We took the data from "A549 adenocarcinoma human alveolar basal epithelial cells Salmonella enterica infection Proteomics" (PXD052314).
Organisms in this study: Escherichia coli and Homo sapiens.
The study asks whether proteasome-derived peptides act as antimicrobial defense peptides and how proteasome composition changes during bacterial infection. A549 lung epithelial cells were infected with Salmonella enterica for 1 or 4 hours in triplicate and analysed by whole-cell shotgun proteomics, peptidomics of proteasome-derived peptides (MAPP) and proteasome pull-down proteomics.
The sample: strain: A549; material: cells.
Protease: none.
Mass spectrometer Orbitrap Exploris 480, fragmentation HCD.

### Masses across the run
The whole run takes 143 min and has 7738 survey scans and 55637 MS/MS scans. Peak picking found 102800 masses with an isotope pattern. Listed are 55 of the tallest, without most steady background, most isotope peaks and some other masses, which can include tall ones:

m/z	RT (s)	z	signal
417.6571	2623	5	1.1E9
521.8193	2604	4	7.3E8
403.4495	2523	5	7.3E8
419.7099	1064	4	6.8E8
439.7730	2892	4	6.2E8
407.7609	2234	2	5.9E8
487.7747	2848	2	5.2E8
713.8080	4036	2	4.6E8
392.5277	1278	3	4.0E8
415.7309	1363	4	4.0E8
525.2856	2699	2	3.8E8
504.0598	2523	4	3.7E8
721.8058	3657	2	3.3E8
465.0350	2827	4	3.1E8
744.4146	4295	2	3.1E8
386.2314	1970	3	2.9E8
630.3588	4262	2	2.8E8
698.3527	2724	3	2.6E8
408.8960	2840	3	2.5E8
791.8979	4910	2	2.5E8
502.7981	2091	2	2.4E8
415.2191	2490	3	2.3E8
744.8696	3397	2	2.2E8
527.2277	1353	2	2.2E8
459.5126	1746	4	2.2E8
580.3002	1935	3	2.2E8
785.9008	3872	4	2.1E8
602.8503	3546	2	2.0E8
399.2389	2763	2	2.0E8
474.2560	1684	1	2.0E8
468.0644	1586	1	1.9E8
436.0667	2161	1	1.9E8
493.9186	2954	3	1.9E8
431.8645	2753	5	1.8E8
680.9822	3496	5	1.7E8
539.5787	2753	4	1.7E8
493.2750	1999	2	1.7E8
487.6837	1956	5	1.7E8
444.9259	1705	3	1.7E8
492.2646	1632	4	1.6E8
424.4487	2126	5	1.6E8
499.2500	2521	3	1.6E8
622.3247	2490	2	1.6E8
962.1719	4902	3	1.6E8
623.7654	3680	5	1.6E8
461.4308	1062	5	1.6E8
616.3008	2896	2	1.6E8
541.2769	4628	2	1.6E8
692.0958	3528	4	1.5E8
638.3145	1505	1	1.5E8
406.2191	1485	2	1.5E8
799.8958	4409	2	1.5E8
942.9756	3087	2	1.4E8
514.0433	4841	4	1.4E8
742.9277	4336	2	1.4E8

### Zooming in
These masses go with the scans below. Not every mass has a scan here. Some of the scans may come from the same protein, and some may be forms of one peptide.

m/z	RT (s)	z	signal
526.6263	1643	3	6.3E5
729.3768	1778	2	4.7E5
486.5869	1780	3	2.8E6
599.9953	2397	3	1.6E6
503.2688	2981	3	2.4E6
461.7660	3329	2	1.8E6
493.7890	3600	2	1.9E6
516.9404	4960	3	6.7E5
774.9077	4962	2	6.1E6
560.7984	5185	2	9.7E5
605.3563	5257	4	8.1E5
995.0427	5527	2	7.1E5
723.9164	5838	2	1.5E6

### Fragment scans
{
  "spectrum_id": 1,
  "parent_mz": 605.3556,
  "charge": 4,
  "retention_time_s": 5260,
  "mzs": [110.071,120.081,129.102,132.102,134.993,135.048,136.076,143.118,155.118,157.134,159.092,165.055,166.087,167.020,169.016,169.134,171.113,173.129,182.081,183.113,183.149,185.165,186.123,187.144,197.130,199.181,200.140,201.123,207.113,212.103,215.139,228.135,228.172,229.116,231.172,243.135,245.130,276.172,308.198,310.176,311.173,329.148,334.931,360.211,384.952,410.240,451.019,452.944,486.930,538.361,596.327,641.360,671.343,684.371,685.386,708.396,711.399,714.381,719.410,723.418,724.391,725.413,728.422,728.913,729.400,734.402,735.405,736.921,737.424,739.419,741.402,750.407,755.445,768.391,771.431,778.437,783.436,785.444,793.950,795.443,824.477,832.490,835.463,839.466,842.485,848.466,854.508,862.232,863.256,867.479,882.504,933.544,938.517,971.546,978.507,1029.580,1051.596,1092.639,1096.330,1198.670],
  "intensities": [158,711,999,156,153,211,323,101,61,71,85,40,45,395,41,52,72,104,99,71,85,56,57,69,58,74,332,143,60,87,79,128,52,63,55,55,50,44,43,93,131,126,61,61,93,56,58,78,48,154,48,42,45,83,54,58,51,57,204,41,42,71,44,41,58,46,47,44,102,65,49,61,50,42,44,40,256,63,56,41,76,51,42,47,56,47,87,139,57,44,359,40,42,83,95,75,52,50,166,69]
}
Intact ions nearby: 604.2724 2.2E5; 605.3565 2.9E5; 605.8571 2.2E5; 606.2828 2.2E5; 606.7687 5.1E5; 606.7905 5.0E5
Proposed peptides:
#1 NLVQRNVNIFKFIIPNVVKY - 99%
Protein: L-lactate dehydrogenase A chain (LDHA, P00338)
Fragment matches:
ion	m/z
y1	182.081
y2	310.176
y6	719.410
y6++	360.211
y7	832.490
y9	1092.639
b2	228.135
b6	725.413
b7	824.477
b8	938.517
b9	1051.596
b10	1198.670
b12++	737.424
b13++	793.950
b12-H2O++	728.422
b12-NH3++	728.913
b13-NH3++	785.444
a2	200.140
internal-PNV	311.173
internal-PNVV	410.240
imm(F)	120.081
imm(Y)	136.076

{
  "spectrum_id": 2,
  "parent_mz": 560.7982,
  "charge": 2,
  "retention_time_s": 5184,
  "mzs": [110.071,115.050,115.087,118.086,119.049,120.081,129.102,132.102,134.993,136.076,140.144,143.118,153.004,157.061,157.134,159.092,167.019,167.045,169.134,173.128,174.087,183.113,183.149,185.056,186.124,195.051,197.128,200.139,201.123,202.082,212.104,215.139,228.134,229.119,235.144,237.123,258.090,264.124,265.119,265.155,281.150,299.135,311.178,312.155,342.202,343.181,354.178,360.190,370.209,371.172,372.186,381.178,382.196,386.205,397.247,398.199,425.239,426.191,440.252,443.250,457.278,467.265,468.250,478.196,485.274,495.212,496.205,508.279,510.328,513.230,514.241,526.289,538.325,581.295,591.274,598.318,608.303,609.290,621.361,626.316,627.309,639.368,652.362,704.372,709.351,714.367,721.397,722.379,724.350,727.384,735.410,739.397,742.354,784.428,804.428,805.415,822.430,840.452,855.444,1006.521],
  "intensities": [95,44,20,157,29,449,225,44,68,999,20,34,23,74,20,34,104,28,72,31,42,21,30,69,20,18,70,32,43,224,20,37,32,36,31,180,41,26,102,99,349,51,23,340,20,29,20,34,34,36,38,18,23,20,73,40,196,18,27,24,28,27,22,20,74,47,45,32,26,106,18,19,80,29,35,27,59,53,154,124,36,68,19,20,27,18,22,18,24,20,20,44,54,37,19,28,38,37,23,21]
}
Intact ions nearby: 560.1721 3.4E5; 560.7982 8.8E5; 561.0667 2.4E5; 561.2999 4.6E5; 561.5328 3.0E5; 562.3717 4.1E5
Proposed peptides:
#1 SNPVDILTYV - 99%
Protein: L-lactate dehydrogenase A chain (LDHA, P00338) (or a close relative)
Fragment matches:
ion	m/z
y1	118.086
y2	281.150
y3	382.196
b2	202.082
b3	299.135
b4	398.199
b5	513.230
b6	626.316
b7	739.397
b8	840.452
b2-NH3	185.056
b4-NH3	381.178
b5-NH3	496.205
b6-H2O	608.303
b6-NH3	609.290
b7-H2O	721.397
b7-NH3	722.379
b8-H2O	822.430
a2	174.087
a4	370.209
a6	598.318
internal-PVD	312.155
internal-DIL	342.202
internal-PVDI	425.239
internal-DILT	443.250
internal-PVDIL	538.325
internal-PVDILT	639.368
imm(Y)	136.076

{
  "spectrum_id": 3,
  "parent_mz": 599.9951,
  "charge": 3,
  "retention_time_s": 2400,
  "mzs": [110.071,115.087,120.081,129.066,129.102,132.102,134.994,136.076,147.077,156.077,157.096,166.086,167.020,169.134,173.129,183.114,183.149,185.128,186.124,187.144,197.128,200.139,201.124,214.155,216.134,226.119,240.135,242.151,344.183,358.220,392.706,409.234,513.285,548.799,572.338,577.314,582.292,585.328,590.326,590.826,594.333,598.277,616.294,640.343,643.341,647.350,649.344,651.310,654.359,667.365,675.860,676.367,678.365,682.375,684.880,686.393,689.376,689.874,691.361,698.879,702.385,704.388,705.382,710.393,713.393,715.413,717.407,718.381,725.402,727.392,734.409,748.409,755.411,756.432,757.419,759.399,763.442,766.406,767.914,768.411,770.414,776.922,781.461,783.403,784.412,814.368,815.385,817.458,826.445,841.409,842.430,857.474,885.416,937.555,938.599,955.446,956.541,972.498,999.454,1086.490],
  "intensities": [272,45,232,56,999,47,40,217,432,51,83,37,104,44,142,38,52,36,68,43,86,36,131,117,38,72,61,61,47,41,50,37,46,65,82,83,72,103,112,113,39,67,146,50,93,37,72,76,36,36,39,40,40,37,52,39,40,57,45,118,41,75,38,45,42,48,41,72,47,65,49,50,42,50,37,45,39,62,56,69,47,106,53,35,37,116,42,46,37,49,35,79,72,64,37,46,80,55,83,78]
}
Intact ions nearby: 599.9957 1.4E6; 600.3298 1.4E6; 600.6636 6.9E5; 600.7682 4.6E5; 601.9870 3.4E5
Proposed peptides:
#1 KEEQTPQNKITVVGVGA - 99%
Protein: L-lactate dehydrogenase A chain (LDHA, P00338)
Fragment matches:
ion	m/z
y2	147.077
b5	616.294
b7	841.409
b8	955.446
b11++	649.344
b12++	698.879
b13++	748.409
b14++	776.922
b15++	826.445
y2-H2O	129.066
b2-H2O	240.135
b5-H2O	598.277
b11-H2O++	640.343
b12-H2O++	689.874
b14-H2O++	767.914
b14-NH3++	768.411
b15-H2O++	817.458
Likely interfering peptide: LSNAYAREEF/2 at m/z 600.29, with y1 166.086, b2 201.124, y5 651.310, y6 814.368, y7 885.416, y8 999.454, y9 1086.490

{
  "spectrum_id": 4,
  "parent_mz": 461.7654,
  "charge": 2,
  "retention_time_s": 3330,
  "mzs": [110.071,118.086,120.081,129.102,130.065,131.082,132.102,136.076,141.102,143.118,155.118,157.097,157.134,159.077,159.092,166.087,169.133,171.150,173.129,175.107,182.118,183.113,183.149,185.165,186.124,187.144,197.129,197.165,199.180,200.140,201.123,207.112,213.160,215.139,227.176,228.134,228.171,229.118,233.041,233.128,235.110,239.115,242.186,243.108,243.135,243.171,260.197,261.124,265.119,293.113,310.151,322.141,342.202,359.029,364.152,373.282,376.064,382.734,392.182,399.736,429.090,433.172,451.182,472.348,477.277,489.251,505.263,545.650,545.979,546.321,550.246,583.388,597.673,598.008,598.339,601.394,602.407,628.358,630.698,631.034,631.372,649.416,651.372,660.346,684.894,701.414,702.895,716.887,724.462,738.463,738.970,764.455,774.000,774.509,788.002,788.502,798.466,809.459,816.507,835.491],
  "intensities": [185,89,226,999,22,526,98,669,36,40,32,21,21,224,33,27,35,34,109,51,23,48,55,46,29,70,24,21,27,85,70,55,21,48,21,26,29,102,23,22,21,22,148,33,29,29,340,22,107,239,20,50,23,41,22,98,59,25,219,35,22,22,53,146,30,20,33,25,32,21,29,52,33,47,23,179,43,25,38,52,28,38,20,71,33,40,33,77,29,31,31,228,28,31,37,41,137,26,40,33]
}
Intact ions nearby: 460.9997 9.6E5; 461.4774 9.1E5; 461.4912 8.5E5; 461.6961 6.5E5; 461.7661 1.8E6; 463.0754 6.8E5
Proposed peptides:
#1 SAYEVIKL - 99%
Protein: L-lactate dehydrogenase A chain (LDHA, P00338) (or a close relative)
Fragment matches:
ion	m/z
y1	132.102
y2	260.197
y3	373.282
y4	472.348
y5	601.394
y6	764.455
y6++	382.734
y7	835.491
b2	159.077
b3	322.141
b4	451.182
b5	550.246
y2-H2O	242.186
y2-NH3	243.171
y5-H2O	583.388
b4-H2O	433.172
a2	131.082
internal-EVI	342.202
internal-AYE	364.152
internal-YEV	392.182
internal-YEVI	505.263
imm(Y)	136.076

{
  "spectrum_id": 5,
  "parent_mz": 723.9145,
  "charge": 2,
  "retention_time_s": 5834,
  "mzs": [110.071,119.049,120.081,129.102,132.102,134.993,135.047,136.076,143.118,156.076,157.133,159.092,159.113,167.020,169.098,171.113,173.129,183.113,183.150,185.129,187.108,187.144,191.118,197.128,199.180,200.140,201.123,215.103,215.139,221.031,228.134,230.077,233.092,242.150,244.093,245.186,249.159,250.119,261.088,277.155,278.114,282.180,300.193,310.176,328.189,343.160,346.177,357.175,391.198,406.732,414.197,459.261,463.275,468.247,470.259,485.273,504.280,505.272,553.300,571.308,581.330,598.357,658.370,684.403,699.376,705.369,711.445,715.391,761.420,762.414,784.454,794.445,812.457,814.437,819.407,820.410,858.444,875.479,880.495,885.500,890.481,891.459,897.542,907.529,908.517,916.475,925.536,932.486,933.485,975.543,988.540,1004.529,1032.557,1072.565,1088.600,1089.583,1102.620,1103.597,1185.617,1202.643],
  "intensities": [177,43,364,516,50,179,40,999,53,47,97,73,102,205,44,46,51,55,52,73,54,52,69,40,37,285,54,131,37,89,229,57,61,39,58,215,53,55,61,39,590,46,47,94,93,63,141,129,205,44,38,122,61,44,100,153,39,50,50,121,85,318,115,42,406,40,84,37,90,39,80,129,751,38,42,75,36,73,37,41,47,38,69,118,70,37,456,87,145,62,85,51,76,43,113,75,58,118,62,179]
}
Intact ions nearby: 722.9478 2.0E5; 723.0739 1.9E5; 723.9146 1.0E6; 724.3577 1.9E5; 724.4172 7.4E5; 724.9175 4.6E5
Proposed peptides:
#1 [Acetyl]-ATLKDQLIYNLL - 99%
Protein: L-lactate dehydrogenase A chain (LDHA, P00338)
Fragment matches:
ion	m/z
y1	132.102
y2	245.186
b2	215.103
b3	328.189
b5	571.308
b6	699.376
b7	812.457
b7++	406.732
b8	925.536
b8++	463.275
b9	1088.600
b10	1202.643
b11++	658.370
y4-H2O	504.280
y4-NH3	505.272
y9-NH3	1102.620
b3-H2O	310.176
b5-H2O	553.300
b7-H2O	794.445
b8-H2O	907.529
b8-NH3	908.517
b10-NH3	1185.617
a2	187.108
a3	300.193
a7	784.454
a8	897.542
precursor-NH3++	715.391
internal-DQL	357.175
internal-IYN	391.198
internal-DQLI	470.259
internal-LKDQ	485.273
imm(Y)	136.076

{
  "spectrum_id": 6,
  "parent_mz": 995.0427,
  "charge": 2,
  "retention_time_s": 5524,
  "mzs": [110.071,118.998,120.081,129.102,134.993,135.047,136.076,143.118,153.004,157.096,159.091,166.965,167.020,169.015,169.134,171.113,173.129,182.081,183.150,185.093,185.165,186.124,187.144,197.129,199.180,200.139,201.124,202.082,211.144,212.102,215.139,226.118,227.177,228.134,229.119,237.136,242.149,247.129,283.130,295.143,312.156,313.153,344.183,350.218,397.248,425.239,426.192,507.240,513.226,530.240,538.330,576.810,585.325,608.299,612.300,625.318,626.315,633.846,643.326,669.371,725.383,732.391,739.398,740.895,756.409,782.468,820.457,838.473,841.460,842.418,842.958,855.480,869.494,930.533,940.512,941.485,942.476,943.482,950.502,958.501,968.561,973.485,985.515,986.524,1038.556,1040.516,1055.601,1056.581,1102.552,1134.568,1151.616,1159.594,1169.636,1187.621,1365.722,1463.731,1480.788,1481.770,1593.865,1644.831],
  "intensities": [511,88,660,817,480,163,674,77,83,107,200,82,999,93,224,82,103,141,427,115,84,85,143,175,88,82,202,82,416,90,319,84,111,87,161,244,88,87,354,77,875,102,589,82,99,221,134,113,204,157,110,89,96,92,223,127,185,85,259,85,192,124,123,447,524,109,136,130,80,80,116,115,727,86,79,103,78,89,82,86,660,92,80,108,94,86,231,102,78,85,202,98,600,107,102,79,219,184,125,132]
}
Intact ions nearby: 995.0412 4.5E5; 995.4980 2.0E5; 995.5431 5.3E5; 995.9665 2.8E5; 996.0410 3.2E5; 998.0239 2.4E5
Proposed peptides:
#1 SPNCKLLIVSNPVDILTY - 99%
Protein: L-lactate dehydrogenase A chain (LDHA, P00338)
Fragment matches:
ion	m/z
y1	182.081
y2	283.130
b2	185.093
b5	530.240
b6	643.326
b7	756.409
b8	869.494
b9	968.561
b10	1055.601
b11	1169.636
b11++	585.325
b12++	633.846
b14	1480.788
b14++	740.895
b15	1593.865
b6-H2O	625.318
b10-NH3	1038.556
b11-H2O	1151.616
b11-NH3++	576.810
b14-NH3++	732.391
a2	157.096
precursor-NH3++	986.524
internal-PVD	312.156
internal-PVDI	425.239
imm(Y)	136.076

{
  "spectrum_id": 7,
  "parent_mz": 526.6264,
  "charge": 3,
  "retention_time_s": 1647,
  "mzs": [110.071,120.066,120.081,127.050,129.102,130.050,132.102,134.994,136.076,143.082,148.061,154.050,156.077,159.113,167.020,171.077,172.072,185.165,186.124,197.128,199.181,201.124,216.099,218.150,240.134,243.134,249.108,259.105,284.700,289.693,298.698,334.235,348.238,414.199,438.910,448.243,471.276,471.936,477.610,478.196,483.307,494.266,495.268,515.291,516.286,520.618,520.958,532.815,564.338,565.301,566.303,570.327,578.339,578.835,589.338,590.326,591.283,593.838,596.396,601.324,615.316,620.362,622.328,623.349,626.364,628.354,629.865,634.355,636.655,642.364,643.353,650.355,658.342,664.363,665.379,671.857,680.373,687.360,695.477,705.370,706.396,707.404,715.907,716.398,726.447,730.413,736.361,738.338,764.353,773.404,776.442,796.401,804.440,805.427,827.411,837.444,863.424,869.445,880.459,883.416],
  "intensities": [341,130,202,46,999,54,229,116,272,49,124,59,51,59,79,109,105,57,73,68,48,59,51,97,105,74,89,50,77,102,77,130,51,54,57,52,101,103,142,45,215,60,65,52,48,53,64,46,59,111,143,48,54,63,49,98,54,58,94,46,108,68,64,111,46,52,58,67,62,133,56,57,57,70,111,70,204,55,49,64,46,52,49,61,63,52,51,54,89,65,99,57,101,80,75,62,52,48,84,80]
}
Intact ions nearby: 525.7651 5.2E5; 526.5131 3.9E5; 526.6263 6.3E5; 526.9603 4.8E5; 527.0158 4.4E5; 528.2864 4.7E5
Proposed peptides:
#1 RTPKIVSGKDYNVT - 90%
Protein: L-lactate dehydrogenase A chain (LDHA, P00338)
Fragment matches:
ion	m/z
y1	120.066
y8	883.416
b4	483.307
b5	596.396
b5++	298.698
b6++	348.238
b11++	623.349
b12++	680.373
y2-H2O	201.124
b5-H2O++	289.693
b10-H2O++	532.815
b12-NH3++	671.857
precursor-H2O+++	520.618
precursor-NH3+++	520.958
imm(Y)	136.076

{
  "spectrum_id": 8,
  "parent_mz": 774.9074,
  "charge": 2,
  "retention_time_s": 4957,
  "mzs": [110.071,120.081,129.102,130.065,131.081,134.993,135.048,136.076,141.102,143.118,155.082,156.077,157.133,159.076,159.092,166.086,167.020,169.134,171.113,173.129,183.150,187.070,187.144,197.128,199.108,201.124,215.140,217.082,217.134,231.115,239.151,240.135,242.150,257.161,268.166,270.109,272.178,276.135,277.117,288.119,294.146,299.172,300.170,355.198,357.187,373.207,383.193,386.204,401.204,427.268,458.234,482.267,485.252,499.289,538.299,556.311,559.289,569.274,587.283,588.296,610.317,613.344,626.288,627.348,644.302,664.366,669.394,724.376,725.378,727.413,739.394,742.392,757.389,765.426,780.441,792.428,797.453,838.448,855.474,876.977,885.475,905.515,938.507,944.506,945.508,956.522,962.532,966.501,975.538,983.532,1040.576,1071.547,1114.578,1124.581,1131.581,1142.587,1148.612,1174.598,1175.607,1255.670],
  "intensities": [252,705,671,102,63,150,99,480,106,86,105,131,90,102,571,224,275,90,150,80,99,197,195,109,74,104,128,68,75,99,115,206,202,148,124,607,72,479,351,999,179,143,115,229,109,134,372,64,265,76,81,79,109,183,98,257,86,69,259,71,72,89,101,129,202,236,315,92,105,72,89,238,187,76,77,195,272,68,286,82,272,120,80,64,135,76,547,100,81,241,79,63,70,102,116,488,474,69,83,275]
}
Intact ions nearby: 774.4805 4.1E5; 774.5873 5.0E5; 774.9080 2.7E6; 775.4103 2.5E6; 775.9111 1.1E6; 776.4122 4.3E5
Proposed peptides:
#1 ADTLWGIQKELQF - 99%
Protein: L-lactate dehydrogenase A chain (LDHA, P00338)
Fragment matches:
ion	m/z
y1	166.086
y2	294.146
y5	664.366
y6	792.428
y7	905.515
y8	962.532
y9	1148.612
y12++	739.394
b2	187.070
b3	288.119
b4	401.204
b5	587.283
b6	644.302
b7	757.389
b10	1142.587
b11	1255.670
y2-H2O	276.135
y2-NH3	277.117
y8-NH3	945.508
y9-NH3	1131.581
b3-H2O	270.109
b4-H2O	383.193
b5-H2O	569.274
b6-H2O	626.288
b10-H2O	1124.581
a2	159.076
a4	373.207
a5	559.289
internal-GI-CO	143.118
internal-GI	171.113
internal-TL-CO	187.144
internal-TL-H2O	197.128
internal-TL	215.140
internal-DT	217.082
internal-IQ	242.150
internal-QK	257.161
internal-LW-CO	272.178
internal-GIQ	299.172
internal-LW	300.170
internal-QKE	386.204
internal-GIQK	427.268
internal-WGIQ	485.252
internal-IQKE	499.289
imm(F)	120.081
imm(W)	159.092

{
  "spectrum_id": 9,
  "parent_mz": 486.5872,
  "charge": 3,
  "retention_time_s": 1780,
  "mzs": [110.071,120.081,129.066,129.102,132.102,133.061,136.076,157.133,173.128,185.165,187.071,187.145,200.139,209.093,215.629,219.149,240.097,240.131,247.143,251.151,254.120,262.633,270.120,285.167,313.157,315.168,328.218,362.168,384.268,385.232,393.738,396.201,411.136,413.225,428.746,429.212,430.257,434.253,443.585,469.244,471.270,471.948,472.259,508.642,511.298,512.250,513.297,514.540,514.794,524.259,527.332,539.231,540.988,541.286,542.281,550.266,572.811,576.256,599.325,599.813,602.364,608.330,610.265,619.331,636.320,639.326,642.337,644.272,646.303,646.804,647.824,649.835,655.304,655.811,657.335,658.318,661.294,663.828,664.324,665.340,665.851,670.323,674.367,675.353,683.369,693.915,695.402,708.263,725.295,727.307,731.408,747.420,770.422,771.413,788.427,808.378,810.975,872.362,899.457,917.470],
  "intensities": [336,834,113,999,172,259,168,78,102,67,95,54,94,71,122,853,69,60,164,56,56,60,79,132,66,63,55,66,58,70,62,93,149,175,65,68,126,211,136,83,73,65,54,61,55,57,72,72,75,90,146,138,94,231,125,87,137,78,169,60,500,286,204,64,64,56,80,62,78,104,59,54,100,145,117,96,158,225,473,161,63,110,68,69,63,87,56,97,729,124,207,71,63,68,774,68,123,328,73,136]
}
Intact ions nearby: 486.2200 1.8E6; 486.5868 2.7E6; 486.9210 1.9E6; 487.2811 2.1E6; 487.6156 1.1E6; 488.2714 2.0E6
Proposed peptides:
#1 GARQQEGESRLNL - 99%
Protein: L-lactate dehydrogenase A chain (LDHA, P00338)
Fragment matches:
ion	m/z
y1	132.102
y5	602.364
y6	731.408
y7	788.427
y8	917.470
y11++	665.340
b2	129.066
b3	285.167
b4	413.225
b5	541.286
b6	670.323
b10++	550.266
b12++	663.828
y7-H2O	770.422
y8-H2O	899.457
b4-NH3	396.201
b5-NH3	524.259
b5-NH3++	262.633
a4	385.232
internal-SRLN	471.270

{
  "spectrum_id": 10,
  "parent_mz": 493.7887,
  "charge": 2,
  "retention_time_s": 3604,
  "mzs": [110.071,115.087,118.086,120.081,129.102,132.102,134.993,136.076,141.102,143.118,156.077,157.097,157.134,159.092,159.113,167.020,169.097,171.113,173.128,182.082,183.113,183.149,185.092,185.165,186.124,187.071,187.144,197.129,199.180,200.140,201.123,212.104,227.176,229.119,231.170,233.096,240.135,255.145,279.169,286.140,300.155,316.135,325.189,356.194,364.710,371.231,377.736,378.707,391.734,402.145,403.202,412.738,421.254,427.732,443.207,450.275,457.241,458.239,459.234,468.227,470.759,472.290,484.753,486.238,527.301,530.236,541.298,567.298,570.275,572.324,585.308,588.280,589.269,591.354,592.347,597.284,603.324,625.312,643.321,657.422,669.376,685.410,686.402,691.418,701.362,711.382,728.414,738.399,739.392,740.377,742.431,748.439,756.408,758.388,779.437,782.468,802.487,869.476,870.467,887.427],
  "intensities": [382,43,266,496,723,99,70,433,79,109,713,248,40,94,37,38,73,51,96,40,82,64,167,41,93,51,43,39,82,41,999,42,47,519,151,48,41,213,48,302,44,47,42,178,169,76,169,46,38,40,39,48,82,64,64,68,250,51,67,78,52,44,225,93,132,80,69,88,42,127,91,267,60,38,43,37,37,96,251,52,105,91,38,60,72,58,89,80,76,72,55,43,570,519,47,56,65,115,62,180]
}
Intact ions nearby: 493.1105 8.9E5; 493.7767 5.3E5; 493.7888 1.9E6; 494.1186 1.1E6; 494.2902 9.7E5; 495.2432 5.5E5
Compared with scan 6, the neutral mass is about 1002.51 Da lighter. The peaks in common include scan 6's b2, b5, b6 and b7.
Proposed peptides:
#1 SPNCKLLIV - 99%
Protein: L-lactate dehydrogenase A chain (LDHA, P00338)
Fragment matches:
ion	m/z
y1	118.086
y2	231.170
y7	802.487
y8++	450.275
b2	185.092
b4	402.145
b5	530.236
b6	643.321
b7	756.408
b7++	378.707
b6-H2O	625.312
b7-H2O	738.399
b7-NH3	739.392
a2	157.097
a7	728.414

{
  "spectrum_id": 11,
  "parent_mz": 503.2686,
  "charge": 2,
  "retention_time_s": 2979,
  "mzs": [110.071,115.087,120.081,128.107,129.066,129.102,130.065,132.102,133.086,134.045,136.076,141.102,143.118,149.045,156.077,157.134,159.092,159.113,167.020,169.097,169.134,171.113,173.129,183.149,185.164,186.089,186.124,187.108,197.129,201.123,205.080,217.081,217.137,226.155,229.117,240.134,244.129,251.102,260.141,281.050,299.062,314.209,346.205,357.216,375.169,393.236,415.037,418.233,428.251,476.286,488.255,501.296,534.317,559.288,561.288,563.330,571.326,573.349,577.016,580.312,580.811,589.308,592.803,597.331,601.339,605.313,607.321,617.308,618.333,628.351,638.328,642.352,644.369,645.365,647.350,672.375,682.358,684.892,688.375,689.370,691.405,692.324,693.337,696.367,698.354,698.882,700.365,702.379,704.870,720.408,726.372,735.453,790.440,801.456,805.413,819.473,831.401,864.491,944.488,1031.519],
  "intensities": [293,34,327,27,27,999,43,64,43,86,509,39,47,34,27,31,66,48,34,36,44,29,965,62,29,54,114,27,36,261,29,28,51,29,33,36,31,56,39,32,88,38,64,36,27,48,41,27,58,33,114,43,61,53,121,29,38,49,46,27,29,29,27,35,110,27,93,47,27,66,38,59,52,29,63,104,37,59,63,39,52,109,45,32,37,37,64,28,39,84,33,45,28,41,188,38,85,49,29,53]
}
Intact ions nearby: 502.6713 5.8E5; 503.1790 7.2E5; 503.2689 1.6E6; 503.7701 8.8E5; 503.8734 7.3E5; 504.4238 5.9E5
Proposed peptides:
#1 SILMKDLAD - 95%
Protein: L-lactate dehydrogenase A chain (LDHA, P00338)
Fragment matches:
ion	m/z
y1	134.045
y2	205.080
y5	561.288
y6	692.324
y7	805.413
b2	201.123
b3	314.209
b5	573.349
b6	688.375
b7	801.456
a2	173.129
internal-KDL	357.216
internal-MKD	375.169
internal-KDLA	428.251
internal-LMKD	488.255

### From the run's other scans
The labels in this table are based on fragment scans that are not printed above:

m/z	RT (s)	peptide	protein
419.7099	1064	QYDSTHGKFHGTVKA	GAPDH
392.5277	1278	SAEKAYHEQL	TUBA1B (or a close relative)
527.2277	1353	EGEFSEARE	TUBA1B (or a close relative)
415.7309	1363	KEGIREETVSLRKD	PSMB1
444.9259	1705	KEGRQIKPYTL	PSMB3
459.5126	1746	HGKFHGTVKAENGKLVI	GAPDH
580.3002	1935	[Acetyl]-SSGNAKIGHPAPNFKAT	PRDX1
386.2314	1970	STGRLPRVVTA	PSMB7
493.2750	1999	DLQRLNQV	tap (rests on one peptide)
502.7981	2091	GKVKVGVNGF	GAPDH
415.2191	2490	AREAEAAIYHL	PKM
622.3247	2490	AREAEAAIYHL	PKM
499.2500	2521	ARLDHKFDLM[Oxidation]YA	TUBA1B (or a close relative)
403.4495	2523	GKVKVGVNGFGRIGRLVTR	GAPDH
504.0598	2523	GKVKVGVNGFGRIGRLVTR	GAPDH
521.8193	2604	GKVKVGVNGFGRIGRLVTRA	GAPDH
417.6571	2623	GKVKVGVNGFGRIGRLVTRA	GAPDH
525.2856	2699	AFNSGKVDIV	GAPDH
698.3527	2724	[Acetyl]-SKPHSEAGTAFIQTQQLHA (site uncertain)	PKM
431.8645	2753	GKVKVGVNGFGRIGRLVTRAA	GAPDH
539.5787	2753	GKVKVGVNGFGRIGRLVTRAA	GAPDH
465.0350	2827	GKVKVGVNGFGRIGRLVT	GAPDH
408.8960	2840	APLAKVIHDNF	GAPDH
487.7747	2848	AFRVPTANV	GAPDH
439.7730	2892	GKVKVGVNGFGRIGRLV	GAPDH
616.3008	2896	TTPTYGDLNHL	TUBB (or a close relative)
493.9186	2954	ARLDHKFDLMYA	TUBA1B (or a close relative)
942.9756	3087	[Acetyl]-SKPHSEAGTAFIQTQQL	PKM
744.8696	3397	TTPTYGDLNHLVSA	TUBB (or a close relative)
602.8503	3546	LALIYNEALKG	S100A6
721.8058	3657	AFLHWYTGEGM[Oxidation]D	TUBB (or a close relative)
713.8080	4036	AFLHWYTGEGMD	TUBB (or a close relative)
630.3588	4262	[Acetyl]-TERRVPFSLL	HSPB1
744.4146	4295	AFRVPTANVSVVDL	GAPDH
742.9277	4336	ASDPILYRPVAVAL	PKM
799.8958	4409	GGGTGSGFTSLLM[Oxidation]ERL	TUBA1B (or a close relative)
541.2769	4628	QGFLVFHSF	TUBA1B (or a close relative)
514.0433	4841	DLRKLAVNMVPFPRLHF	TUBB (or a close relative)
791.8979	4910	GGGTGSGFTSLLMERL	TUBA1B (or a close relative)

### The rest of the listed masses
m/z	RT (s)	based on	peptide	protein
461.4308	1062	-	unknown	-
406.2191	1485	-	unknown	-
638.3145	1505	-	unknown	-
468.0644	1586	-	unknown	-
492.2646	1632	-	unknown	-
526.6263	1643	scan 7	RTPKIVSGKDYNVT	LDHA
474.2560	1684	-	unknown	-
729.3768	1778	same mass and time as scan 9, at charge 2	GARQQEGESRLNL	LDHA
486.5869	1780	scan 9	GARQQEGESRLNL	LDHA
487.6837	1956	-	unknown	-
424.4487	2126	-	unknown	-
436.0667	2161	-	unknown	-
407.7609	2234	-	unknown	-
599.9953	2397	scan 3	KEEQTPQNKITVVGVGA	LDHA
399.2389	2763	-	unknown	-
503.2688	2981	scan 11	SILMKDLAD	LDHA
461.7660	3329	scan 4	SAYEVIKL	LDHA (or a close relative)
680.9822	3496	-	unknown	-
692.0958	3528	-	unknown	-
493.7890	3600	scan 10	SPNCKLLIV	LDHA
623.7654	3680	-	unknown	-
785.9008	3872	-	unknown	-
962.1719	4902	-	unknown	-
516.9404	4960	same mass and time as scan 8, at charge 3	ADTLWGIQKELQF	LDHA
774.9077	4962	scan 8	ADTLWGIQKELQF	LDHA
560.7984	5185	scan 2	SNPVDILTYV	LDHA (or a close relative)
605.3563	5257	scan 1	NLVQRNVNIFKFIIPNVVKY	LDHA
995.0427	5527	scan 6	SPNCKLLIVSNPVDILTY	LDHA
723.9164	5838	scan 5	[Acetyl]-ATLKDQLIYNLL	LDHA

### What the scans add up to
- Scans 1, 2, 3, 4, 5, 6, 7, 8, 9, 10 and 11: 11 peptides of L-lactate dehydrogenase A chain (LDHA, P00338). These scans cover residues 2-30, 38-46, 73-86, 97-146, 237-244 and 320-332 of its 332 residues. 2 of the peptides could also come from a close relative.